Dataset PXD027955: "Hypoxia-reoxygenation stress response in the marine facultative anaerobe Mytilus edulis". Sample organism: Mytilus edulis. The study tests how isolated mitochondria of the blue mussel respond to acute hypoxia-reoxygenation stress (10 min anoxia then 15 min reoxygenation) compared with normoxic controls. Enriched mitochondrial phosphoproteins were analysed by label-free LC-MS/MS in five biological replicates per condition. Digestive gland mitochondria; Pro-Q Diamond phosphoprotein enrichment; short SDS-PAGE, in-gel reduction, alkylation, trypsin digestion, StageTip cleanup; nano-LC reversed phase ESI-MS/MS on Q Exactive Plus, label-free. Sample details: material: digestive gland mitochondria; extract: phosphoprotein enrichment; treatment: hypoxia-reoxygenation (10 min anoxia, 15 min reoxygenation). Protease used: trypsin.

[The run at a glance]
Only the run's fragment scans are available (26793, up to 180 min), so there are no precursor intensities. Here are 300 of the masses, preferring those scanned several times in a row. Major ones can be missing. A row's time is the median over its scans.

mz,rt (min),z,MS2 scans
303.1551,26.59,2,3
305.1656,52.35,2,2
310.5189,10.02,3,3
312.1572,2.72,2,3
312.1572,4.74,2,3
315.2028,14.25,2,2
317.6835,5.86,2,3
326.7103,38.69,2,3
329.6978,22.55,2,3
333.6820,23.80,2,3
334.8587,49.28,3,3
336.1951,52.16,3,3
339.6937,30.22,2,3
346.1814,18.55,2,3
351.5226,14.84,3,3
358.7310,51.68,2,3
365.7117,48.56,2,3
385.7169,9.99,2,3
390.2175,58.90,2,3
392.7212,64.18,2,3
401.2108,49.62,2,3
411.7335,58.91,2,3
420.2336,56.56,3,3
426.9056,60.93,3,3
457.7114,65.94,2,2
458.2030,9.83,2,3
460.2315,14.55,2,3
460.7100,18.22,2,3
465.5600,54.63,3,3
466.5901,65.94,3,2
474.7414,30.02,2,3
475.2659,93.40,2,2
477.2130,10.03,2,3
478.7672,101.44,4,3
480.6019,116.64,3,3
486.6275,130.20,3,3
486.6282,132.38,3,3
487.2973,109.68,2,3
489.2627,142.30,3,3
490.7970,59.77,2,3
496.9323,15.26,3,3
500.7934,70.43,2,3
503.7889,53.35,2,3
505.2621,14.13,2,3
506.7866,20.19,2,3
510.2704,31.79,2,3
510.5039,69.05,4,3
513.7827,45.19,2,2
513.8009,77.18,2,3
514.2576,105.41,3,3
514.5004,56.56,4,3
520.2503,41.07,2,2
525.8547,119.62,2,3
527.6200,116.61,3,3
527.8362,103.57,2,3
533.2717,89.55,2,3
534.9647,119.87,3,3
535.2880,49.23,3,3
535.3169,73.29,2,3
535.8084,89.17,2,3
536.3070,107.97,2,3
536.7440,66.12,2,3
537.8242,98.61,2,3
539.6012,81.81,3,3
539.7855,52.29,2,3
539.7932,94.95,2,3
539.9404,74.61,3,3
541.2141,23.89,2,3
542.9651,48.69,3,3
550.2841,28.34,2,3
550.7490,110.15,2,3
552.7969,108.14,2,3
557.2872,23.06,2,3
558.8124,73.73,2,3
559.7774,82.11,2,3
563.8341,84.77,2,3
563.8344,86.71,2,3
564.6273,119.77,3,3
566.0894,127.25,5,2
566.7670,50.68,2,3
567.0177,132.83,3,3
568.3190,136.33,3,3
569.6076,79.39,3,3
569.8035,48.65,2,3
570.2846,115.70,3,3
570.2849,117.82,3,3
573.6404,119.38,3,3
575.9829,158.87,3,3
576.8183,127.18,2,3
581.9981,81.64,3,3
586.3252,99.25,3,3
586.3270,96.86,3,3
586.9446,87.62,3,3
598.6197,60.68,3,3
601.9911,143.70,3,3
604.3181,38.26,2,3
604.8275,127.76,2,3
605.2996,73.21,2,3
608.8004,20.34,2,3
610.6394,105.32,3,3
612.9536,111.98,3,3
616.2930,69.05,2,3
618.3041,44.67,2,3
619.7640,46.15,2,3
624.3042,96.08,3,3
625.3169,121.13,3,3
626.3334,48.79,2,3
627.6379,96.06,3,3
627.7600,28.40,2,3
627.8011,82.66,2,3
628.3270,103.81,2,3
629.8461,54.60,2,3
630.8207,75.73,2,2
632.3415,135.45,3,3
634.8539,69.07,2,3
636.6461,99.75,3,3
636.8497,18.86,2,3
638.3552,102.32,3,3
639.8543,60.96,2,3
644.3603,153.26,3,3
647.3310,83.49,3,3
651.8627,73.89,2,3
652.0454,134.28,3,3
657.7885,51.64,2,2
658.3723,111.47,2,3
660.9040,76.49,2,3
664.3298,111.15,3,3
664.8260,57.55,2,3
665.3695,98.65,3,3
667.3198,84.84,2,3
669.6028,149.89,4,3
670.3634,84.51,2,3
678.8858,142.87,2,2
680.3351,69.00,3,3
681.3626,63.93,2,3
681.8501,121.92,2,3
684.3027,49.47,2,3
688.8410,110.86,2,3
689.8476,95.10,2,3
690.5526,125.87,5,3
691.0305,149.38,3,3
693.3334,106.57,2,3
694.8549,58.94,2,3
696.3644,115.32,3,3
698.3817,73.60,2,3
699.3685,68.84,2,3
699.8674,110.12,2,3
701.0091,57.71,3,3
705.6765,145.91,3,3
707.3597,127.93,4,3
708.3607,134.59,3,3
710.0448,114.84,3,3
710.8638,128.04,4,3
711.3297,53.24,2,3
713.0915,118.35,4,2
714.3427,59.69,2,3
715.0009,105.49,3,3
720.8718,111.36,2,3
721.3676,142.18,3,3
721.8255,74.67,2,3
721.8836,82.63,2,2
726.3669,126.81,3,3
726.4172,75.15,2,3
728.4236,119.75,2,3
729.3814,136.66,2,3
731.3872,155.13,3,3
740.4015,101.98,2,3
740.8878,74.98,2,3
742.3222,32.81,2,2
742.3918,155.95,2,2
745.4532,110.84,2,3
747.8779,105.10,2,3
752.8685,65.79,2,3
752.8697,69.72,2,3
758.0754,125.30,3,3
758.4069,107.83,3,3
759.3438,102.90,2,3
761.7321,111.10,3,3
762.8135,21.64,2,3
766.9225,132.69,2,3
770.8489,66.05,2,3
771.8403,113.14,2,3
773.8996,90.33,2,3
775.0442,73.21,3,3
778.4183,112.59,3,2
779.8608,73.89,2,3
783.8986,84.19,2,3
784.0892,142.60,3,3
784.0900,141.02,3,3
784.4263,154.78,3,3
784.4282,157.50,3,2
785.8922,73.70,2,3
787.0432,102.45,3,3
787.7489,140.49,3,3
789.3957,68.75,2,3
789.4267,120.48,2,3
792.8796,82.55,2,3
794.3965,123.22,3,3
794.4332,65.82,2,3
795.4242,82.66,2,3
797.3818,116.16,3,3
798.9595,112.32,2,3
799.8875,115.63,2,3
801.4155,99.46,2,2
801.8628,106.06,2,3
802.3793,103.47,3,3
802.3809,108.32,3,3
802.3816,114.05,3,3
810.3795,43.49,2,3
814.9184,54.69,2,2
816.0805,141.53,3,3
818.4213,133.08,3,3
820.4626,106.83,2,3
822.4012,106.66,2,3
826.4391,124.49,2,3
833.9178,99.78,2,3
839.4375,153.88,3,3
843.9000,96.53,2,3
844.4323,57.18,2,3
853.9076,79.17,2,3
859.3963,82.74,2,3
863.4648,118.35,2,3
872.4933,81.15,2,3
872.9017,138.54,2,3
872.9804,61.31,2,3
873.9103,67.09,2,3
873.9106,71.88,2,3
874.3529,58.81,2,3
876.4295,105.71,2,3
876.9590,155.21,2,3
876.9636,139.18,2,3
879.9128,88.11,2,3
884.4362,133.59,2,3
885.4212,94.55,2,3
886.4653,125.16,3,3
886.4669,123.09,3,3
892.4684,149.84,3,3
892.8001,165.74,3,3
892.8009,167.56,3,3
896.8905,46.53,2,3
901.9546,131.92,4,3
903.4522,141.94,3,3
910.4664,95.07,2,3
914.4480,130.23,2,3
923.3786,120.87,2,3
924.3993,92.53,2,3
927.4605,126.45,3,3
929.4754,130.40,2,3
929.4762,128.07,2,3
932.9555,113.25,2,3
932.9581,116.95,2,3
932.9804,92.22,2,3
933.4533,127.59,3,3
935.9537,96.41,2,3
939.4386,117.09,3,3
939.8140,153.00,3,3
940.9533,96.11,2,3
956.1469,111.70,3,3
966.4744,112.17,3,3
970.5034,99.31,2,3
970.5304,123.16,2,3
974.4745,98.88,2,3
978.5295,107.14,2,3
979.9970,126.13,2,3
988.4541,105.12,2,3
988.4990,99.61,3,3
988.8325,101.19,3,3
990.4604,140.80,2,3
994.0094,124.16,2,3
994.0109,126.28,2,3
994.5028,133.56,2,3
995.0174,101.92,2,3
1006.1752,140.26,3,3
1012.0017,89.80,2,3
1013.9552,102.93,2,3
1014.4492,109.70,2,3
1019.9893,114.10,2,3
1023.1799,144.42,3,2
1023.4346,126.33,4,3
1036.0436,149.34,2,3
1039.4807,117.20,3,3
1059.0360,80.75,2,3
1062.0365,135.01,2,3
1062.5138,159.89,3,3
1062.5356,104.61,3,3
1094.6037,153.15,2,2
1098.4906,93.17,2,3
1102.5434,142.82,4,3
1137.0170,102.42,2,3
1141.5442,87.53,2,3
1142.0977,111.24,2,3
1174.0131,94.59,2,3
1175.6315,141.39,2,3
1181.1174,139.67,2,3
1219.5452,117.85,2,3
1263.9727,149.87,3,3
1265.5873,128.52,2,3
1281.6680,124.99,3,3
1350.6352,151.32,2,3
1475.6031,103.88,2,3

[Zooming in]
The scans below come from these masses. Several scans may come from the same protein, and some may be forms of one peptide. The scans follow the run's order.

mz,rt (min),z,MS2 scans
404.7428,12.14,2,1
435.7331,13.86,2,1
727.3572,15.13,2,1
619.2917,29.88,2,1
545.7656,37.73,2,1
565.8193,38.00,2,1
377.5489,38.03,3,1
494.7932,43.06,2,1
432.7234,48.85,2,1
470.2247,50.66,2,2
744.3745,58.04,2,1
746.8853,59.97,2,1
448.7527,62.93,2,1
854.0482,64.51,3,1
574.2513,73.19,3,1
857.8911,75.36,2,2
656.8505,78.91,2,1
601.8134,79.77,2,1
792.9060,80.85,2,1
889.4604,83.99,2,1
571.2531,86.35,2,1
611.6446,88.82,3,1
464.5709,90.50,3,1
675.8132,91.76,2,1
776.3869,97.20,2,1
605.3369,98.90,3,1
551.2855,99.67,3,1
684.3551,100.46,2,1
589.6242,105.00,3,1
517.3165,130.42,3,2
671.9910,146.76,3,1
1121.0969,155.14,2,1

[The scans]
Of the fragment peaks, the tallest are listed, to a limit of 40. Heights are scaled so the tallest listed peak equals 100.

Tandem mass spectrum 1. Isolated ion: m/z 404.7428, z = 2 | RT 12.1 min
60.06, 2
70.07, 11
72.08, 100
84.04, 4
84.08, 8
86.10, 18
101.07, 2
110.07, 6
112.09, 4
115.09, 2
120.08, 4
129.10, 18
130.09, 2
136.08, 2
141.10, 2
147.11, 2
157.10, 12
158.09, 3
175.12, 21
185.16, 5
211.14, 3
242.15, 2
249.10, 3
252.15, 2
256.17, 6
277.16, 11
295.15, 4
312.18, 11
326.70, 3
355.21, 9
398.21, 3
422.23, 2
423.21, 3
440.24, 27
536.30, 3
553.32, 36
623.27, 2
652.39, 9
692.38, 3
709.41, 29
Assignments:
y(1): 175.12
y(2): 312.18
y(3): 440.24
y(4): 553.32
y(4)++: 277.16
y(5): 652.39
y(5)++: 326.70
y(6): 709.41
y(6)++: 355.21
b(2): 157.10
b(3): 256.17
y(1)-NH3: 158.09
y(2)-NH3: 295.15
y(3)-H2O: 422.23
y(3)-NH3: 423.21
y(6)-NH3: 692.38
a(2): 129.10
internal IQ: 242.15
imm(V): 72.08
imm(Q-NH3): 84.04
imm(L/I): 86.10
imm(Q): 101.07
imm(H): 110.07
imm(R-NH3): 112.09
Ranked matches:
1. VGVIQHR - 0.99
From: 40S ribosomal protein S4 (MEDL_13267, A0A8S3QPG8)

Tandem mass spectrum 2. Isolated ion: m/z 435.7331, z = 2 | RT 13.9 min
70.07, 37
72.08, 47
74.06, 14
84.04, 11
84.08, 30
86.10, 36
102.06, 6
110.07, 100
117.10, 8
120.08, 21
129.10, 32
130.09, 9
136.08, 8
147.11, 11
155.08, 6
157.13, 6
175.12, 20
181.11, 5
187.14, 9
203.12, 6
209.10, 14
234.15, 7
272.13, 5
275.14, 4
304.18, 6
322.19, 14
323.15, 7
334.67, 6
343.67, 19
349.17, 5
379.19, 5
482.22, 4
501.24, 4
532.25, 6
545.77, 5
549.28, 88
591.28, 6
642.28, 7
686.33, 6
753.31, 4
Assignments:
y(1): 175.12
y(4): 549.28
y(4)++: 275.14
y(5): 686.33
y(5)++: 343.67
y(6)++: 379.19
b(3): 322.19
y(4)-NH3: 532.25
b(3)-H2O: 304.18
a(2): 157.13
internal AH-CO: 181.11
internal AH: 209.10
imm(P): 70.07
imm(L/I): 86.10
imm(H): 110.07
imm(Y): 136.08
Ranked matches:
1. LAHPNYR - 0.98
From: Butanoate coenzyme A-transferase,4-hydroxybutyrate coenzyme A transferase (MEDL_43189, A0A8S3TFM6)

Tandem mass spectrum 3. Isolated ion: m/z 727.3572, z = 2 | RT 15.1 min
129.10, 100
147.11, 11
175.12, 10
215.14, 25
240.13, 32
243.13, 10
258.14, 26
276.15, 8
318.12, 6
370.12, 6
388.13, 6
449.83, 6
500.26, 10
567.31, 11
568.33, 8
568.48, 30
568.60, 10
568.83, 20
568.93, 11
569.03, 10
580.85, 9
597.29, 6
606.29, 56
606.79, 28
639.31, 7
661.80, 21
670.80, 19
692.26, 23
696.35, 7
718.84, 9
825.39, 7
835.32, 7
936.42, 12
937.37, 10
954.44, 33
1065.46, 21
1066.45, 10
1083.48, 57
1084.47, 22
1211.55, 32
Assignments:
y(1): 147.11
y(2): 276.15
y(4): 567.31
y(5): 696.35
y(6): 825.39
y(7): 954.44
y(8): 1083.48
y(9)++: 606.29
y(10)++: 670.80
b(2): 243.13
b(4): 500.26
y(1)-H2O: 129.10
y(2)-H2O: 258.14
y(7)-H2O: 936.42
y(8)-H2O: 1065.46
y(8)-NH3: 1066.45
y(9)-H2O++: 597.29
y(10)-H2O++: 661.80
a(2): 215.14
precursor-NH3++: 718.84
internal EEE-H2O: 370.12
internal EEE: 388.13
Ranked matches:
1. IEKEEEEYKEK - 0.99
From: Eukaryotic translation initiation factor 3 subunit A (MEDL_7714, A0A8S3QB53)

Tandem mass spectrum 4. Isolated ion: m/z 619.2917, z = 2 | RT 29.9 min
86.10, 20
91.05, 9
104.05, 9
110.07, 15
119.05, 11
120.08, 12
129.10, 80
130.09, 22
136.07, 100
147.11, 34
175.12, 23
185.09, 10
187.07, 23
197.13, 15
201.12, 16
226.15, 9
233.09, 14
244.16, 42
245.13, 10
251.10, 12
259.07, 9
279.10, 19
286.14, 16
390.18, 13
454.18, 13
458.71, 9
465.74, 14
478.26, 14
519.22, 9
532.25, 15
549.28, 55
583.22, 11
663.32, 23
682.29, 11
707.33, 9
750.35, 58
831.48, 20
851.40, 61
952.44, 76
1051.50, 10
Assignments:
y(1): 175.12
y(4): 549.28
y(5): 663.32
y(6): 750.35
y(7): 851.40
y(8): 952.44
y(9): 1051.50
b(2): 187.07
b(3): 286.14
y(4)-NH3: 532.25
internal VT: 201.12
imm(Y): 136.07
Ranked matches:
1. ADVTTSNPNYR - 0.99
From: CUB domain-containing protein (MEDL_29975, A0A8S3S528)

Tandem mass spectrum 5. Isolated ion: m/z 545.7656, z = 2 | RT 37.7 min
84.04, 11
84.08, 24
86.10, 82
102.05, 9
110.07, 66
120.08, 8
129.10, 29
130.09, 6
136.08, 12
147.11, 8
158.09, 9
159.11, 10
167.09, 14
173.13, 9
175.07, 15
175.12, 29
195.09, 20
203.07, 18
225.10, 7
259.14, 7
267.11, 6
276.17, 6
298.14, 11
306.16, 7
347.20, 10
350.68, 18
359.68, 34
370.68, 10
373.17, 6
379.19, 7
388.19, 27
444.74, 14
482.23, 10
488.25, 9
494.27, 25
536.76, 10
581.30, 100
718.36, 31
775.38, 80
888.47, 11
Assignments:
y(1): 175.12
y(2): 276.17
y(3): 347.20
y(4): 494.27
y(5): 581.30
y(6): 718.36
y(6)++: 359.68
y(7): 775.38
y(7)++: 388.19
y(8): 888.47
y(8)++: 444.74
y(9)++: 488.25
b(2): 203.07
b(4): 373.17
y(1)-NH3: 158.09
y(2)-NH3: 259.14
y(6)-H2O++: 350.68
y(7)-H2O++: 379.19
b(3)-H2O: 298.14
a(2): 175.07
precursor-H2O++: 536.76
internal GH-CO: 167.09
internal GH: 195.09
internal HS: 225.10
imm(L/I): 86.10
imm(H): 110.07
imm(F): 120.08
Ranked matches:
1. DSLGHSFATR - 0.99
From: 40S ribosomal protein S4 (MEDL_13267, A0A8S3QPG8)

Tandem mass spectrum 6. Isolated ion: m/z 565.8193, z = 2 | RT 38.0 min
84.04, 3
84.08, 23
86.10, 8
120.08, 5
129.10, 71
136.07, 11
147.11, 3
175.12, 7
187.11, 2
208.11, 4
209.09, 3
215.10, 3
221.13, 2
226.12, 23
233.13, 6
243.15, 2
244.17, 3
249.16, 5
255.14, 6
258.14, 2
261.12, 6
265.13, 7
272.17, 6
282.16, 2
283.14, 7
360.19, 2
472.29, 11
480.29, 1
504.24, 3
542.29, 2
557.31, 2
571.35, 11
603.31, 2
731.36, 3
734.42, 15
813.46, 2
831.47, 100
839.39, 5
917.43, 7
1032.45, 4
Assignments:
y(1): 175.12
y(2): 272.17
y(4): 472.29
y(5): 571.35
y(6): 734.42
y(7): 831.47
y(8)++: 480.29
y(2)-NH3: 255.14
y(7)-H2O: 813.46
b(3)-H2O: 282.16
b(3)-NH3: 283.14
precursor-NH3++: 557.31
internal VS: 187.11
internal PY-CO: 233.13
internal NK: 243.15
internal PY: 261.12
internal PYV: 360.19
imm(K-NH3): 84.08
imm(L/I): 86.10
imm(Y): 136.07
Ranked matches:
1. GNKPYVSLPR - 0.99
From: 40S ribosomal protein S4 (MEDL_13267, A0A8S3QPG8)

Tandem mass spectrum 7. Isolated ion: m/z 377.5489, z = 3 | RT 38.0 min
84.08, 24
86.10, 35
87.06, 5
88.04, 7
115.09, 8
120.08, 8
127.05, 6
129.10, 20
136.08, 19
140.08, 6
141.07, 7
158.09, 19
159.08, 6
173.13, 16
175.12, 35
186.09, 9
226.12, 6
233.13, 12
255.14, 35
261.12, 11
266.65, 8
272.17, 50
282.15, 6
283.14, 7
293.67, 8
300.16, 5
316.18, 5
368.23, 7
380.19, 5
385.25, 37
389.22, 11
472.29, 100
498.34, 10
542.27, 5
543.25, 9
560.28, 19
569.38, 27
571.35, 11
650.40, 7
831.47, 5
Same neutral mass as scan 6, in a different charge state and at about the same time. Recurring here: that scan's y(1), y(2), y(4), y(5) and y(7).
Assignments:
y(1): 175.12
y(2): 272.17
y(3): 385.25
y(4): 472.29
y(5): 571.35
y(7): 831.47
b(3): 300.16
b(5): 560.28
y(1)-NH3: 158.09
y(2)-NH3: 255.14
y(3)-NH3: 368.23
b(3)-H2O: 282.15
b(3)-NH3: 283.14
b(4)-NH3: 380.19
b(5)-H2O: 542.27
b(5)-NH3: 543.25
internal PY-CO: 233.13
internal PY: 261.12
internal KPY: 389.22
imm(K-NH3): 84.08
imm(L/I): 86.10
imm(N): 87.06
imm(Y): 136.08
Ranked matches:
1. GNKPYVSLPR - 0.99
From: 40S ribosomal protein S4 (MEDL_13267, A0A8S3QPG8)

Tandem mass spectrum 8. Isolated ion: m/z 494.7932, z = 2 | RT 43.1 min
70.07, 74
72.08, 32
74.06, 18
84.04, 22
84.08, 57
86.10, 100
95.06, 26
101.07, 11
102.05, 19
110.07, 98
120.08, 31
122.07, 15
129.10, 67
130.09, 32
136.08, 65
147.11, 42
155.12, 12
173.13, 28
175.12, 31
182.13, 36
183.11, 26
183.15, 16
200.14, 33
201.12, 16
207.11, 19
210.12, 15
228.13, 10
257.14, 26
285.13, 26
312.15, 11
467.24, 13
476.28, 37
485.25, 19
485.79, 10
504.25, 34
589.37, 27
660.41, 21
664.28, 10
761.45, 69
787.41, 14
Assignments:
y(1): 175.12
y(4): 476.28
y(5): 589.37
y(6): 660.41
y(7): 761.45
b(2): 228.13
b(2)-H2O: 210.12
b(3)-NH3: 312.15
a(1): 101.07
a(2): 200.14
precursor-H2O++: 485.79
imm(V): 72.08
imm(T): 74.06
imm(Q-NH3): 84.04
imm(L/I): 86.10
Ranked matches:
1. QVTALTVTR - 0.99
From: RMND1 (MEDL_59039, A0A8S3UWY1)

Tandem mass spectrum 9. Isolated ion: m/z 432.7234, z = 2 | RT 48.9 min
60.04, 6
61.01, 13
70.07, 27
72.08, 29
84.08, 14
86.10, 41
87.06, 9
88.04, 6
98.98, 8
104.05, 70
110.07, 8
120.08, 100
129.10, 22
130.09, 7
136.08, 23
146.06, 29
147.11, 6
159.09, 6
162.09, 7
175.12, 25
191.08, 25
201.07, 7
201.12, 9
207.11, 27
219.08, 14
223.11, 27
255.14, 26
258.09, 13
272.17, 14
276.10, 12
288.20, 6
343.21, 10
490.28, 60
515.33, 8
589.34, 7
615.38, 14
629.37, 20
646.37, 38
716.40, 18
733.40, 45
Assignments:
y(1): 175.12
y(2): 272.17
y(3): 343.21
y(4): 490.28
y(5): 589.34
y(6): 646.37
y(7): 733.40
b(2): 219.08
b(3): 276.10
y(2)-NH3: 255.14
b(2)-H2O: 201.07
b(3)-H2O: 258.09
a(2): 191.08
imm(S): 60.04
imm(P): 70.07
imm(V): 72.08
imm(M): 104.05
imm(F): 120.08
Ranked matches:
1. MSGVFAPR - 0.99
From: 40S ribosomal protein S4 (MEDL_13267, A0A8S3QPG8)

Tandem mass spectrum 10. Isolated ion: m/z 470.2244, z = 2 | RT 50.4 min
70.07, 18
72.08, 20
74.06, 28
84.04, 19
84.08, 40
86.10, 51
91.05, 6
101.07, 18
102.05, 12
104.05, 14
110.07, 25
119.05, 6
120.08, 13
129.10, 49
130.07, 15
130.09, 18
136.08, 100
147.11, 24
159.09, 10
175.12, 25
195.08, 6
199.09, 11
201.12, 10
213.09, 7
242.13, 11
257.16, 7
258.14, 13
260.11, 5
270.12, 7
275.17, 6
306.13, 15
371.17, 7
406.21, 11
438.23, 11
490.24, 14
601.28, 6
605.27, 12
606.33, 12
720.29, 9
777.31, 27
Assignments:
y(1): 147.11
y(2): 275.17
y(3): 406.21
y(5): 606.33
y(1)-H2O: 129.10
y(1)-NH3: 130.09
y(2)-H2O: 257.16
y(2)-NH3: 258.14
b(2)-CH4SO: 270.12
b(3)-CH4SO: 371.17
b(5)-CH4SO: 601.28
a(2): 306.13
precursor-CH4SO++: 438.23
imm(V): 72.08
imm(T): 74.06
imm(Q-NH3): 84.04
imm(K-NH3): 84.08
imm(Q): 101.07
imm(M): 104.05
imm(W): 159.09
Ranked matches:
1. M[+15.9949]WTVMQK - 0.99
From: ATPeF0F (MEDL_62104, A0A8S3V6D8)

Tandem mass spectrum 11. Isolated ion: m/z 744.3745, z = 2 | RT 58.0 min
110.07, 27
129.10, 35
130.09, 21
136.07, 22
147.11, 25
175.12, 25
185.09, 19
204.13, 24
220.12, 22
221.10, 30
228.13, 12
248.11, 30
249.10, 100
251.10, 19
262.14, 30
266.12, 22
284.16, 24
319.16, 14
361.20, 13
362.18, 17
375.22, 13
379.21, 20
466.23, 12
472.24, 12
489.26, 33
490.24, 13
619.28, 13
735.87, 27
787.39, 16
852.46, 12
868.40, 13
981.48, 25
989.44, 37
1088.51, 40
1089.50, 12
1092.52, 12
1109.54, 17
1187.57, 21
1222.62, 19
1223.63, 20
Assignments:
y(1): 147.11
y(2): 262.14
y(3): 375.22
y(4): 489.26
y(8): 981.48
y(9): 1109.54
y(10): 1222.62
b(2): 266.12
b(3): 379.21
b(6)++: 362.18
y(1)-H2O: 129.10
y(1)-NH3: 130.09
y(4)-NH3: 472.24
y(9)-NH3: 1092.52
b(2)-H2O: 248.11
b(2)-NH3: 249.10
b(3)-H2O: 361.20
b(4)-NH3: 490.24
b(5)-NH3: 619.28
b(7)-H2O: 868.40
precursor-NH3++: 735.87
internal IN: 228.13
internal SY: 251.10
imm(H): 110.07
imm(Y): 136.07
y(10) 13C: 1223.63
Ranked matches:
1. QHLQESYINLDK - 0.99
From: ABI2 (MEDL_44648, A0A8S3TDQ9)

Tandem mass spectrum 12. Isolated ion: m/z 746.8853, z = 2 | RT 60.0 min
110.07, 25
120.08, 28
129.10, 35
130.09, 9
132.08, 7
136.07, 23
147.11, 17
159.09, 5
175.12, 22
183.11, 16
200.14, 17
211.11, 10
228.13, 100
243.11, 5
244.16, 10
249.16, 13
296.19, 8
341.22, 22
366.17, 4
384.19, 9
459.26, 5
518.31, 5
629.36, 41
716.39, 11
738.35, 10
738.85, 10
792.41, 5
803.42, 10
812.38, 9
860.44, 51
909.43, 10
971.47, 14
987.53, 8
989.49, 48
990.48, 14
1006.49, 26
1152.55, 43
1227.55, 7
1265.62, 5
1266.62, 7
Assignments:
y(1): 147.11
y(7): 629.36
y(8): 716.39
y(9): 803.42
y(10): 860.44
y(11): 989.49
y(12): 1152.55
y(13): 1265.62
b(2): 228.13
b(3): 341.22
y(1)-H2O: 129.10
y(1)-NH3: 130.09
y(11)-H2O: 971.47
b(2)-NH3: 211.11
a(2): 200.14
internal PGGTA: 384.19
imm(Y): 136.07
y(13) 13C: 1266.62
Ranked matches:
1. LNIYEGSSPGGTAVK - 0.99
From: CUB domain-containing protein (MEDL_29975, A0A8S3S528)

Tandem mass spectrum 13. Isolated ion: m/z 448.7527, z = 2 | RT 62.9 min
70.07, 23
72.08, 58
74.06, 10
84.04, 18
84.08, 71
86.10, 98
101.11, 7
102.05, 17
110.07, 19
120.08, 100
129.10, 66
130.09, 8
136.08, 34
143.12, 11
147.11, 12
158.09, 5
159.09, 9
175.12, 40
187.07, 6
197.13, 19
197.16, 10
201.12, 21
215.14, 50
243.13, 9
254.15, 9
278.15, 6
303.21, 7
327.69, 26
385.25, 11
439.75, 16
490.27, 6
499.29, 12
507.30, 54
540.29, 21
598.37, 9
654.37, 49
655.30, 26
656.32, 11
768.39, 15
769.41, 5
Assignments:
y(1): 175.12
y(4): 540.29
y(6): 768.39
y(1)-NH3: 158.09
a(1): 101.11
precursor-H2O++: 439.75
imm(K-NH3): 84.08
imm(L/I): 86.10
imm(F): 120.08
Ranked matches:
1. KIDFFAR - 0.70
2. ELFGFKR - 0.05
More than one peptide fits the precursor and some of the fragments.
From: Eukaryotic translation initiation factor 3 subunit A (MEDL_7714, A0A8S3QB53), if the peptide is right

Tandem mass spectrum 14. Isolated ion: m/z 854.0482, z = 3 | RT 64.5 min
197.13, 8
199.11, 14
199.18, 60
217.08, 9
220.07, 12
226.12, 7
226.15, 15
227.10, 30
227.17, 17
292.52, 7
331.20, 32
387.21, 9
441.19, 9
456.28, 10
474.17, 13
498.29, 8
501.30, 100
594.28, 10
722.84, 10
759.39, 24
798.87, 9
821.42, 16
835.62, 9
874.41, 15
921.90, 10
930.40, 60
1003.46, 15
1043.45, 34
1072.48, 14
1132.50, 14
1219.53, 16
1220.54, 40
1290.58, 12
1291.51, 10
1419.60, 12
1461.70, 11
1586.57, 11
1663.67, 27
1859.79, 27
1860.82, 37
Assignments:
y(4): 501.30
y(6): 759.39
y(7): 874.41
y(8): 1003.46
y(9): 1132.50
y(10): 1219.53
y(11): 1290.58
y(12): 1419.60
y(14): 1663.67
y(16): 1859.79
y(16)++: 930.40
y(18)++: 1043.45
b(2): 227.17
b(3): 387.21
y(16)-NH3++: 921.90
a(2): 199.18
internal PV: 197.13
internal PE-CO: 199.11
internal SE: 217.08
internal PK: 226.15
internal PE: 227.10
internal PVED: 441.19
internal C[+57.0215]SPE: 474.17
y(10) 13C: 1220.54
Ranked matches:
1. LIC[+57.0215]SPEPVEDEASEEDEEPKEK with an M+1 precursor - 0.99
From: Protein odr-4 homolog (MEDL_40987, A0A8S3TBL0)

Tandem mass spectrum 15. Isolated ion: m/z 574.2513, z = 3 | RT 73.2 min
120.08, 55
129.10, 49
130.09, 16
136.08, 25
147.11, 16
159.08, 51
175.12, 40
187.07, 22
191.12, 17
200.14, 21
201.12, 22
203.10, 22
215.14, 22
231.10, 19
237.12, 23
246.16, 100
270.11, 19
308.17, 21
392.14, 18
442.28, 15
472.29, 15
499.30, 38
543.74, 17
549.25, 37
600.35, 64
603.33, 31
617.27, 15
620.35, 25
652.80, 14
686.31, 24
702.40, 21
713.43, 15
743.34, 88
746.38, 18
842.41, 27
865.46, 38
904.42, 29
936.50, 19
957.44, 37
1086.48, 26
Assignments:
y(1): 175.12
y(2): 246.16
y(6): 686.31
y(7): 743.34
y(8): 842.41
y(9): 957.44
y(10): 1086.48
y(10)++: 543.74
y(12)++: 652.80
b(2): 187.07
b(3)-H2O: 270.11
a(2): 159.08
internal TE-CO: 203.10
internal TE: 231.10
internal FED: 392.14
imm(F): 120.08
Ranked matches:
1. DATEAFEDVGHSTDAR - 0.99
From: Cytochrome b5 (MEDL_26105, A0A8S3RSD8)

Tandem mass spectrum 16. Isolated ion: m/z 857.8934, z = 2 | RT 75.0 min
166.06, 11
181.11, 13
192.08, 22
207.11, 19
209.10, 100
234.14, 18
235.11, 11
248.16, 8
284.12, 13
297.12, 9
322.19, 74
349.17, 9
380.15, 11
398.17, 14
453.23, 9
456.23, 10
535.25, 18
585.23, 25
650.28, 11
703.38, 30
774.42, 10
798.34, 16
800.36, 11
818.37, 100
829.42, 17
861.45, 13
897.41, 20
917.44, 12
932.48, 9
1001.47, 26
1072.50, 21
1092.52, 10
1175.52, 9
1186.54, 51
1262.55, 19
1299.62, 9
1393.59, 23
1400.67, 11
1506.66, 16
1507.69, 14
Assignments: none made
Ranked matches: no confident match

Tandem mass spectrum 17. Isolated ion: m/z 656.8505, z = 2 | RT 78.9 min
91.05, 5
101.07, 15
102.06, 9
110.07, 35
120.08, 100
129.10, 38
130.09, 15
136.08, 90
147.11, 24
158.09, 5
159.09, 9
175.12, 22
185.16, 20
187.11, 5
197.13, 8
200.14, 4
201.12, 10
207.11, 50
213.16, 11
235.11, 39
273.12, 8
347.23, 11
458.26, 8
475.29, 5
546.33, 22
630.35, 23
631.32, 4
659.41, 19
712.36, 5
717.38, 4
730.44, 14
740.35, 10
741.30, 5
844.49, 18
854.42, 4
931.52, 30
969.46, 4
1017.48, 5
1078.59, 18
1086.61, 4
Assignments:
y(1): 147.11
y(3): 347.23
y(4): 475.29
y(5): 546.33
y(6): 659.41
y(7): 730.44
y(8): 844.49
y(9): 931.52
y(10): 1078.59
b(2): 235.11
y(1)-H2O: 129.10
y(1)-NH3: 130.09
y(4)-NH3: 458.26
a(2): 207.11
internal TV: 201.12
internal SNA: 273.12
imm(Q): 101.07
imm(F): 120.08
imm(Y): 136.08
Ranked matches:
1. YAFSNALAQTVK - 0.99
From: RMND1 (MEDL_59039, A0A8S3UWY1)

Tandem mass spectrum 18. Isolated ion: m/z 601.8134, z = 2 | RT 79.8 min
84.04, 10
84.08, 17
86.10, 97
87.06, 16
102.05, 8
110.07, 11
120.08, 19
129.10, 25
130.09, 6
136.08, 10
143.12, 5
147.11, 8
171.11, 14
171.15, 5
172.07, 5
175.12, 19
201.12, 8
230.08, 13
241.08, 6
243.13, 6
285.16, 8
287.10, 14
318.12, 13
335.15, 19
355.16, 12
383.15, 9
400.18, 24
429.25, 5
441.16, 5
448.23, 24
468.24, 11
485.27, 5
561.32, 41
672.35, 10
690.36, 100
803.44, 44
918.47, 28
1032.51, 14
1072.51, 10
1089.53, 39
Assignments:
y(1): 175.12
y(2): 335.15
y(3): 448.23
y(4): 561.32
y(5): 690.36
y(6): 803.44
y(7): 918.47
y(8): 1032.51
y(9): 1089.53
b(2): 171.11
b(3): 285.16
b(4): 400.18
y(2)-NH3: 318.12
y(5)-H2O: 672.35
y(9)-NH3: 1072.51
b(4)-NH3: 383.15
a(2): 143.12
internal GN: 172.07
internal ND: 230.08
internal IE: 243.13
internal GND: 287.10
imm(E-H2O): 84.04
imm(L/I): 86.10
imm(N): 87.06
imm(E): 102.05
Ranked matches:
1. LGNDIELIC[+57.0215]R - 0.99
From: Eukaryotic translation initiation factor 3 subunit D (MEDL_13177, A0A8S3QU21)

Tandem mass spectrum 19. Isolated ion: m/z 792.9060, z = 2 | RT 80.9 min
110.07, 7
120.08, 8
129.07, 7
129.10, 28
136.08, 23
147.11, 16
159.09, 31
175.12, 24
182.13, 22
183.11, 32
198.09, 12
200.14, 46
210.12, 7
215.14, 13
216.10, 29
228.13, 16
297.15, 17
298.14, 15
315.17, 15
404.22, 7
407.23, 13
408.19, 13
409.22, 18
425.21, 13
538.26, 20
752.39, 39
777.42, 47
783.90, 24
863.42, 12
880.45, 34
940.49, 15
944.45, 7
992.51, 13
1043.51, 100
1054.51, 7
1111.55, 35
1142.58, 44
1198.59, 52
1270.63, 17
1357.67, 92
Assignments:
y(1): 175.12
y(3): 409.22
y(4): 538.26
y(6): 752.39
y(7): 880.45
y(8): 1043.51
y(9): 1142.58
y(10): 1270.63
y(11): 1357.67
b(2): 228.13
b(3): 315.17
y(7)-NH3: 863.42
b(2)-H2O: 210.12
b(3)-H2O: 297.15
b(3)-NH3: 298.14
b(4)-H2O: 425.21
a(2): 200.14
precursor-H2O++: 783.90
internal SQ-H2O: 198.09
internal TI: 215.14
internal SQ: 216.10
imm(F): 120.08
imm(Y): 136.08
Ranked matches:
1. QVSQVYQTIEFSR - 0.99
From: Eukaryotic translation initiation factor 3 subunit A (MEDL_7714, A0A8S3QB53)

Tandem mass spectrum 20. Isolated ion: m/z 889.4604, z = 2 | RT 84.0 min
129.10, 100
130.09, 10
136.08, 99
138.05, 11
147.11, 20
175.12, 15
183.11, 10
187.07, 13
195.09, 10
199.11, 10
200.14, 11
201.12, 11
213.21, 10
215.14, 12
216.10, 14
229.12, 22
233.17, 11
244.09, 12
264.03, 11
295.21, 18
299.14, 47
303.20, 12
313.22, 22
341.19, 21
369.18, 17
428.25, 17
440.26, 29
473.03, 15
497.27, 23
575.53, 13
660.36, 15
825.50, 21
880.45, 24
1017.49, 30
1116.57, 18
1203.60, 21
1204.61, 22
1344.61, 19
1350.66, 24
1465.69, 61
Assignments:
y(1): 147.11
y(3): 303.20
y(4): 440.26
y(5): 497.27
y(9): 1017.49
y(10): 1116.57
y(11): 1203.60
y(12): 1350.66
y(13): 1465.69
b(2): 200.14
b(3): 313.22
b(4): 428.25
y(1)-H2O: 129.10
y(1)-NH3: 130.09
b(2)-NH3: 183.11
b(3)-H2O: 295.21
precursor-H2O++: 880.45
internal GH: 195.09
internal ID-CO: 201.12
internal ID: 229.12
imm(Y): 136.08
y(11) 13C: 1204.61
Ranked matches:
1. KAIDFSVYDEIGHGVK - 0.99
From: ABI2 (MEDL_44648, A0A8S3TDQ9)

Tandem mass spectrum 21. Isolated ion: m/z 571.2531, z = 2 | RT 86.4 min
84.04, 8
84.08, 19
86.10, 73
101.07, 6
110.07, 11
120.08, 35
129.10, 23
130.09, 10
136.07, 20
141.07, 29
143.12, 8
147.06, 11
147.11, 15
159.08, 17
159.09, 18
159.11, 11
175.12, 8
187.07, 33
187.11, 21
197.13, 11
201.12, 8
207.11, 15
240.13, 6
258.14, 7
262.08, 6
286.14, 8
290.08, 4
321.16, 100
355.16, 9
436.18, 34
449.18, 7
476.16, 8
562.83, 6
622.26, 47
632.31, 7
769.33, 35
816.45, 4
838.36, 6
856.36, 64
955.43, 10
Assignments:
y(1): 147.11
y(2): 321.16
y(3): 436.18
y(4): 622.26
y(5): 769.33
y(6): 856.36
y(7): 955.43
b(2): 187.07
b(3): 286.14
y(1)-H2O: 129.10
y(1)-NH3: 130.09
y(6)-H2O: 838.36
b(4)-H2O: 355.16
a(2): 159.08
a(3): 258.14
internal VS-CO: 159.11
internal VS: 187.11
internal DC[+71.0371]-CO: 262.08
internal DC[+71.0371]: 290.08
internal FWD: 449.18
internal WDC[+71.0371]: 476.16
imm(K-NH3): 84.08
imm(F): 120.08
imm(W): 159.09
Ranked matches:
1. ADVSFWDC[+71.0371]K - 0.90
From: ATPeF0F (MEDL_62104, A0A8S3V6D8)

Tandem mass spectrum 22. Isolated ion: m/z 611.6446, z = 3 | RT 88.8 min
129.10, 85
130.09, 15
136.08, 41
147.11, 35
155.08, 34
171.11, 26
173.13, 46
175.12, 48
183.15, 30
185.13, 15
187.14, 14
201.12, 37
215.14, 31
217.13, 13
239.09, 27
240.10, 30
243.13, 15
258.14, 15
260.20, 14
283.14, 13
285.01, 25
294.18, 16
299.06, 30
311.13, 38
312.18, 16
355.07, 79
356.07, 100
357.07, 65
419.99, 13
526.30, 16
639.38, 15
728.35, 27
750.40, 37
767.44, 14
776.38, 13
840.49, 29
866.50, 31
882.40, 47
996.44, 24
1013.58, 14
Assignments:
y(1): 147.11
y(2): 260.20
y(4): 526.30
y(5): 639.38
y(6): 767.44
y(7): 866.50
y(8): 1013.58
y(1)-H2O: 129.10
y(1)-NH3: 130.09
y(6)-NH3: 750.40
b(3)-H2O: 311.13
imm(Y): 136.08
Ranked matches:
1. EAQEQAYFVQIEHLK - 0.99
From: Colorectal mutant cancer protein (MEDL_11970, A0A8S3QQ77)

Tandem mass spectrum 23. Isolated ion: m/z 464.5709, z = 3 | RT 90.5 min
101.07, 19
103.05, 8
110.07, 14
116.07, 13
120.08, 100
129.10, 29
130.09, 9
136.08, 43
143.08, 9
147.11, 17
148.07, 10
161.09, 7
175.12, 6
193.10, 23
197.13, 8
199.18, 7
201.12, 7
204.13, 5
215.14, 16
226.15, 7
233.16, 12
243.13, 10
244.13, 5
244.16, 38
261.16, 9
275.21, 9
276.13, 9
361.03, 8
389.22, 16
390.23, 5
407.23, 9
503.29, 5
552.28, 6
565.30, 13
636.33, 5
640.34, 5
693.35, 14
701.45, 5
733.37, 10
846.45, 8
Assignments:
y(1): 147.11
y(2): 244.16
y(3): 407.23
y(5): 565.30
y(6): 636.33
y(7): 693.35
b(2): 261.16
b(3): 389.22
b(4): 552.28
y(1)-H2O: 129.10
y(1)-NH3: 130.09
y(2)-H2O: 226.15
a(2): 233.16
internal FQ: 276.13
imm(Q): 101.07
imm(F): 120.08
imm(Y): 136.08
Ranked matches:
1. LFQYFGAGTYPK - 0.99
From: ATPeF0F (MEDL_62104, A0A8S3V6D8)

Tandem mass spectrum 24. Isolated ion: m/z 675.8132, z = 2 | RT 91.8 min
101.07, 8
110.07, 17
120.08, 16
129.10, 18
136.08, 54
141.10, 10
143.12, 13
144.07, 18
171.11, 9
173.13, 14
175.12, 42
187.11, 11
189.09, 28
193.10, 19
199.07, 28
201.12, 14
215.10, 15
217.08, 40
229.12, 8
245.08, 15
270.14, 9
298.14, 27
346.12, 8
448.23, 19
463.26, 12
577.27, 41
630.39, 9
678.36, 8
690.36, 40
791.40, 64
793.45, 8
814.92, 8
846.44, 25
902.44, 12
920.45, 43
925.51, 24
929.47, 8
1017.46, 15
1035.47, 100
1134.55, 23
Assignments:
y(1): 175.12
y(3): 448.23
y(4): 577.27
y(5): 690.36
y(6): 791.40
y(7): 920.45
y(8): 1035.47
y(9): 1134.55
b(2): 217.08
y(7)-H2O: 902.44
y(8)-H2O: 1017.46
b(2)-H2O: 199.07
b(3)-H2O: 298.14
a(2): 189.09
internal TV-CO: 173.13
internal VD-CO: 187.11
internal TV: 201.12
internal VD: 215.10
internal DE: 245.08
internal DET: 346.12
Ranked matches:
1. DTVDETIEC[+57.0215]LR - 0.99
From: Carboxylic ester hydrolase (MEDL_36423, A0A8S3SWT0)

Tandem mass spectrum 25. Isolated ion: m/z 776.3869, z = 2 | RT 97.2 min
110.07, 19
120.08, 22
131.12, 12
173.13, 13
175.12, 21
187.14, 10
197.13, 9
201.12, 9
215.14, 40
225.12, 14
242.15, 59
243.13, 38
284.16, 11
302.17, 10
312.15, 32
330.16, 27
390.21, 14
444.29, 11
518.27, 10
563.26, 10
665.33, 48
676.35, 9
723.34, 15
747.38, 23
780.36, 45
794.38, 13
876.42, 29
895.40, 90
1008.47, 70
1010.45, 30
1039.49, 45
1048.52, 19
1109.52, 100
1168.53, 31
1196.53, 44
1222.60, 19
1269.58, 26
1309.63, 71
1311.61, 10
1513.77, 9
Assignments:
y(1): 175.12
y(3): 390.21
y(4): 518.27
y(5): 665.33
y(6): 780.36
y(8): 1008.47
y(9): 1109.52
y(10): 1222.60
y(11): 1309.63
b(2): 243.13
b(3): 330.16
b(2)-H2O: 225.12
b(3)-H2O: 312.15
a(2): 215.14
a(3): 302.17
internal SL-CO: 173.13
internal SL: 201.12
imm(F): 120.08
Ranked matches:
1. LESLTLDDFQSQR - 0.99
From: DNAJC10 (MEDL_41270, A0A8S3TCF6)

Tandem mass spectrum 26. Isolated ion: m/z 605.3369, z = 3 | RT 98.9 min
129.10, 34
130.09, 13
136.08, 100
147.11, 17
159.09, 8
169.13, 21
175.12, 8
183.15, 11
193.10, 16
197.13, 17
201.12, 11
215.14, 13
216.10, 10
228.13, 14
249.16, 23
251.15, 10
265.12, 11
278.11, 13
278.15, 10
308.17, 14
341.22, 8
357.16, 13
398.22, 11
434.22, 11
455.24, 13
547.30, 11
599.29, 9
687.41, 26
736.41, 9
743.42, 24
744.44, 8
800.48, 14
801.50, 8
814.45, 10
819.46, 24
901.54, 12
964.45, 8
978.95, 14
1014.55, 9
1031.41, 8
Assignments:
y(1): 175.12
y(6): 687.41
y(8): 901.54
b(3): 357.16
b(5): 599.29
Ranked matches:
1. C[+57.0215]PVIEIAQ[+0.9840]TLSTVKPR with an M+1 precursor - 0.30
2. C[+57.0215]PVIEIAQTLSTVKPR with an M+2 precursor - 0.20
The 1 Da shift has two readings: isotope or deamidation.
From: Carboxylic ester hydrolase (MEDL_36423, A0A8S3SWT0), if the peptide is right

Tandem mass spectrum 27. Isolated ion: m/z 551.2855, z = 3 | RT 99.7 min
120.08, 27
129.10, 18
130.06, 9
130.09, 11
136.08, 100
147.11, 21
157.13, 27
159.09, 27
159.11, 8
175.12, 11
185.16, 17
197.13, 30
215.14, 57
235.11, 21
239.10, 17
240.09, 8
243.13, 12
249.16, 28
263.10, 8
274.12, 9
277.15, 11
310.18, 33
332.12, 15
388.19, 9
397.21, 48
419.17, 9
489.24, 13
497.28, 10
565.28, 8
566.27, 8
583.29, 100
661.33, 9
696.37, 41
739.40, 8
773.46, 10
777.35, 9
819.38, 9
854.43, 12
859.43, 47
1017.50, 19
Assignments:
y(1): 147.11
y(5): 497.28
y(7): 739.40
y(8): 854.43
y(9): 1017.50
y(1)-H2O: 129.10
y(1)-NH3: 130.09
a(2): 157.13
imm(F): 120.08
imm(Y): 136.08
Ranked matches:
1. AIDFSVYDEIGHGVK with an M+2 precursor - 0.85
From: ABI2 (MEDL_44648, A0A8S3TDQ9)

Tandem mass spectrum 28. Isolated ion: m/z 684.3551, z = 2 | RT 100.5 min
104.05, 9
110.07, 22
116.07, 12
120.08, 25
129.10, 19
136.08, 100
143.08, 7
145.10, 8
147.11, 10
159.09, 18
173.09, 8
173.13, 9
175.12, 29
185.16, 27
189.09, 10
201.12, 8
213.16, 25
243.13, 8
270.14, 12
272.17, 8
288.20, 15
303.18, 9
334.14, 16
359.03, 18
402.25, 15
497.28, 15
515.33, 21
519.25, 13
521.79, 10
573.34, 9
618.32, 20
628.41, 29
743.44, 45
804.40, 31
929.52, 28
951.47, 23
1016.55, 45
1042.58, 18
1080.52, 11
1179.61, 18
Assignments:
y(1): 175.12
y(2): 303.18
y(3): 402.25
y(4): 515.33
y(5): 628.41
y(6): 743.44
y(7): 929.52
y(8): 1016.55
y(9): 1179.61
b(2): 189.09
b(3)-H2O: 334.14
internal IV-CO: 185.16
internal IV: 213.16
imm(Y): 136.08
imm(W): 159.09
Ranked matches:
1. STYSWDIIVQR - 0.99
From: Eukaryotic translation initiation factor 3 subunit D (MEDL_13177, A0A8S3QU21)

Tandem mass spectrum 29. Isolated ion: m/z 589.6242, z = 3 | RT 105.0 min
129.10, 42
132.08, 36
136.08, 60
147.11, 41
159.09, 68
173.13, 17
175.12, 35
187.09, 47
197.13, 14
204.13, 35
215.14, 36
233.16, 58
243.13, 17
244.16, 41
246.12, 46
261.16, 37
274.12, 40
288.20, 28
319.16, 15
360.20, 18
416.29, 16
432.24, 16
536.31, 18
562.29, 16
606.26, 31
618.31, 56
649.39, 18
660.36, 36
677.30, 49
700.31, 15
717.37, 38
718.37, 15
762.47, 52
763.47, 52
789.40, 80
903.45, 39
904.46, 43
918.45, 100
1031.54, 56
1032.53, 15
Assignments:
y(1): 147.11
y(3): 416.29
y(5): 660.36
y(6): 789.40
y(7): 918.45
y(8): 1031.54
y(1)-H2O: 129.10
Ranked matches:
1. QELFSMLEEDELRK - 0.90
From: ADP-ribosylation factor-like protein 1 (MEDL_441, A0A8S3PTD1)

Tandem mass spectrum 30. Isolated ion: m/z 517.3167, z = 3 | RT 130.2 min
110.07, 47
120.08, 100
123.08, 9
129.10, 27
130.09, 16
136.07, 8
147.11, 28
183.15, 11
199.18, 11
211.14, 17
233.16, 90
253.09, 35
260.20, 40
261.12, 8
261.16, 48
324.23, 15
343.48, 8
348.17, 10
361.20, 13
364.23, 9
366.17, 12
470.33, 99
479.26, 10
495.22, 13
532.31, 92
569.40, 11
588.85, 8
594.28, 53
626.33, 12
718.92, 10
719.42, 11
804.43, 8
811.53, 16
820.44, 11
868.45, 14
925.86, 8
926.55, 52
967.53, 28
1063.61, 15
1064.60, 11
Assignments:
y(1): 147.11
y(2): 260.20
y(4): 470.33
y(5): 569.40
y(7): 811.53
y(8): 926.55
y(9): 1063.61
y(9)++: 532.31
y(10)++: 588.85
y(12)++: 718.92
b(2): 261.16
y(1)-H2O: 129.10
y(1)-NH3: 130.09
a(2): 233.16
internal PL-CO: 183.15
internal PL: 211.14
internal HD: 253.09
internal PLL: 324.23
internal LIH: 364.23
internal IHD: 366.17
internal LIHD: 479.26
internal HDLE: 495.22
imm(H): 110.07
imm(F): 120.08
y(12)++ 13C: 719.42
Ranked matches:
1. IFLIHDLEVPLLK - 0.99
From: RNA helicase (MEDL_52177, A0A8S3UBJ2)

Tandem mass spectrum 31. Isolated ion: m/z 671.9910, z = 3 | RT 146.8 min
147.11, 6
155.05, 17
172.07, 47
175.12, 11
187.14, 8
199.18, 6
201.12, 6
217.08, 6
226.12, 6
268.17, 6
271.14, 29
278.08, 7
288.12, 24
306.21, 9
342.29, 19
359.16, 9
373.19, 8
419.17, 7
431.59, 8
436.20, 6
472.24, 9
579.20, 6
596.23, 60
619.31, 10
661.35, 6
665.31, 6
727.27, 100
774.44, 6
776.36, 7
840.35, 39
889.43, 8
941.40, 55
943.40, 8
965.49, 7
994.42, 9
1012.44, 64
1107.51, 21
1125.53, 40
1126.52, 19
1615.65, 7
Assignments:
y(1): 175.12
y(3): 436.20
y(4): 596.23
y(5): 727.27
y(6): 840.35
y(7): 941.40
y(8): 1012.44
y(9): 1125.53
b(2): 172.07
b(3): 271.14
b(8): 776.36
b(9): 889.43
y(3)-NH3: 419.17
y(4)-NH3: 579.20
y(8)-H2O: 994.42
y(9)-H2O: 1107.51
b(2)-NH3: 155.05
internal TD: 217.08
internal ATD: 288.12
internal ATDA: 359.16
Ranked matches:
1. GNVFATDAILATLMC[+57.0215]C[+57.0215]TR - 0.99
From: Eukaryotic translation initiation factor 3 subunit D (MEDL_13177, A0A8S3QU21)

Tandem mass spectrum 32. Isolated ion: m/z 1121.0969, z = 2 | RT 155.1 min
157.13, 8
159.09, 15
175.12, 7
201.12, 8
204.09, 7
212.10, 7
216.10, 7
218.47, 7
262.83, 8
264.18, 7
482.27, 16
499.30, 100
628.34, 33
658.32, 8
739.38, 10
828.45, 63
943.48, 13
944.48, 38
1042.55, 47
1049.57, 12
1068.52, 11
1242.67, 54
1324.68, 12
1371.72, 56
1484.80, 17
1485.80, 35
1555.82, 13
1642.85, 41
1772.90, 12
Assignments:
y(1): 175.12
y(4): 499.30
y(5): 628.34
y(7): 828.45
y(8): 943.48
y(9): 1042.55
y(11): 1242.67
y(12): 1371.72
y(13): 1484.80
y(14): 1555.82
y(15): 1642.85
y(4)-NH3: 482.27
b(7)-H2O: 739.38
b(10)-H2O: 1068.52
a(2): 157.13
internal SL: 201.12
imm(W): 159.09
Ranked matches:
1. LAVWESALESLVDSIEPINR - 0.99
From: RMND1 (MEDL_59039, A0A8S3UWY1)

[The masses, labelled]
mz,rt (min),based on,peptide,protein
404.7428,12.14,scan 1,VGVIQHR,40S ribosomal protein S4 (A0A8S3QPG8)
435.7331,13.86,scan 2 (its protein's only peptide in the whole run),LAHPNYR,"Butanoate coenzyme A-transferase,4-hydroxybutyrate coenzyme A transferase (A0A8S3TFM6) (rests on one peptide)"
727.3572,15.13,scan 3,IEKEEEEYKEK,Eukaryotic translation initiation factor 3 subunit A (A0A8S3QB53)
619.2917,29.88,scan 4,ADVTTSNPNYR,CUB domain-containing protein (A0A8S3S528)
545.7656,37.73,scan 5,DSLGHSFATR,40S ribosomal protein S4 (A0A8S3QPG8)
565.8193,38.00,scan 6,GNKPYVSLPR,40S ribosomal protein S4 (A0A8S3QPG8)
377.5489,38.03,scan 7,GNKPYVSLPR,40S ribosomal protein S4 (A0A8S3QPG8)
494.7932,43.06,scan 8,QVTALTVTR,RMND1 (A0A8S3UWY1)
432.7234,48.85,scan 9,MSGVFAPR,40S ribosomal protein S4 (A0A8S3QPG8)
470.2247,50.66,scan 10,M[+15.9949]WTVMQK,ATPeF0F (A0A8S3V6D8)
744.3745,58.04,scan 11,QHLQESYINLDK,ABI2 (A0A8S3TDQ9)
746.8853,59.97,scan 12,LNIYEGSSPGGTAVK,CUB domain-containing protein (A0A8S3S528)
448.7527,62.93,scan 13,KIDFFAR (uncertain),"Eukaryotic translation initiation factor 3 subunit A (A0A8S3QB53), if the peptide is right"
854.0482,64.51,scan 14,LIC[+57.0215]SPEPVEDEASEEDEEPKEK with an M+1 precursor,Protein odr-4 homolog (A0A8S3TBL0)
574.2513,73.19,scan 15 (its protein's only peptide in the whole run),DATEAFEDVGHSTDAR,Cytochrome b5 (A0A8S3RSD8) (rests on one peptide)
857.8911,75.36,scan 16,unknown,-
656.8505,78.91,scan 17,YAFSNALAQTVK,RMND1 (A0A8S3UWY1)
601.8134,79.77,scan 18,LGNDIELIC[+57.0215]R,Eukaryotic translation initiation factor 3 subunit D (A0A8S3QU21)
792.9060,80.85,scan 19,QVSQVYQTIEFSR,Eukaryotic translation initiation factor 3 subunit A (A0A8S3QB53)
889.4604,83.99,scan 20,KAIDFSVYDEIGHGVK,ABI2 (A0A8S3TDQ9)
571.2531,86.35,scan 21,ADVSFWDC[+71.0371]K,ATPeF0F (A0A8S3V6D8)
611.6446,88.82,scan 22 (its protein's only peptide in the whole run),EAQEQAYFVQIEHLK,Colorectal mutant cancer protein (A0A8S3QQ77) (rests on one peptide)
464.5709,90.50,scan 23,LFQYFGAGTYPK,ATPeF0F (A0A8S3V6D8)
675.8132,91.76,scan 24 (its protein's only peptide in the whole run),DTVDETIEC[+57.0215]LR,Carboxylic ester hydrolase (A0A8S3SWT0) (rests on one peptide)
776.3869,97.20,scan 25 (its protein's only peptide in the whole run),LESLTLDDFQSQR,DNAJC10 (A0A8S3TCF6) (rests on one peptide)
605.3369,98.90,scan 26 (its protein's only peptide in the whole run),C[+57.0215]PVIEIAQ[+0.9840]TLSTVKPR with an M+1 precursor (only a guess),"Carboxylic ester hydrolase (A0A8S3SWT0), if the peptide is right (rests on one peptide)"
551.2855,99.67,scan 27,AIDFSVYDEIGHGVK with an M+2 precursor,ABI2 (A0A8S3TDQ9)
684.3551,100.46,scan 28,STYSWDIIVQR,Eukaryotic translation initiation factor 3 subunit D (A0A8S3QU21)
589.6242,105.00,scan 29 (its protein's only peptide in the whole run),QELFSMLEEDELRK,ADP-ribosylation factor-like protein 1 (A0A8S3PTD1) (rests on one peptide)
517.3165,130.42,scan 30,IFLIHDLEVPLLK,RNA helicase (A0A8S3UBJ2)
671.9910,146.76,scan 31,GNVFATDAILATLMC[+57.0215]C[+57.0215]TR,Eukaryotic translation initiation factor 3 subunit D (A0A8S3QU21)
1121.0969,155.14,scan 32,LAVWESALESLVDSIEPINR,RMND1 (A0A8S3UWY1)

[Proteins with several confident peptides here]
- Scans 1, 5, 6, 7 and 9: 4 peptides of 40S ribosomal protein S4 (MEDL_13267, A0A8S3QPG8). These scans cover residues 24-31, 193-199, 213-222 and 232-241 of its 260 residues.
- Scans 3 and 19: 2 peptides of Eukaryotic translation initiation factor 3 subunit A (MEDL_7714, A0A8S3QB53). These scans cover residues 438-450 and 833-843 of its 1227 residues. Scan 13 may belong here too.
- Scans 4 and 12: 2 peptides of CUB domain-containing protein (MEDL_29975, A0A8S3S528). These scans cover residues 51-61 and 93-107 of its 871 residues.
- Scans 8, 17 and 32: 3 peptides of RMND1 (MEDL_59039, A0A8S3UWY1). These scans cover residues 88-96 and 256-287 of its 431 residues.
- Scans 10, 21 and 23: 3 peptides of ATPeF0F (MEDL_62104, A0A8S3V6D8). These scans cover residues 90-101, 120-128 and 154-160 of its 199 residues.
- Scans 11, 20 and 27: 3 peptides of ABI2 (MEDL_44648, A0A8S3TDQ9). These scans cover residues 17-28 and 143-158 of its 433 residues.
- Scans 18, 28 and 31: 3 peptides of Eukaryotic translation initiation factor 3 subunit D (MEDL_13177, A0A8S3QU21). These scans cover residues 246-274 and 366-375 of its 564 residues.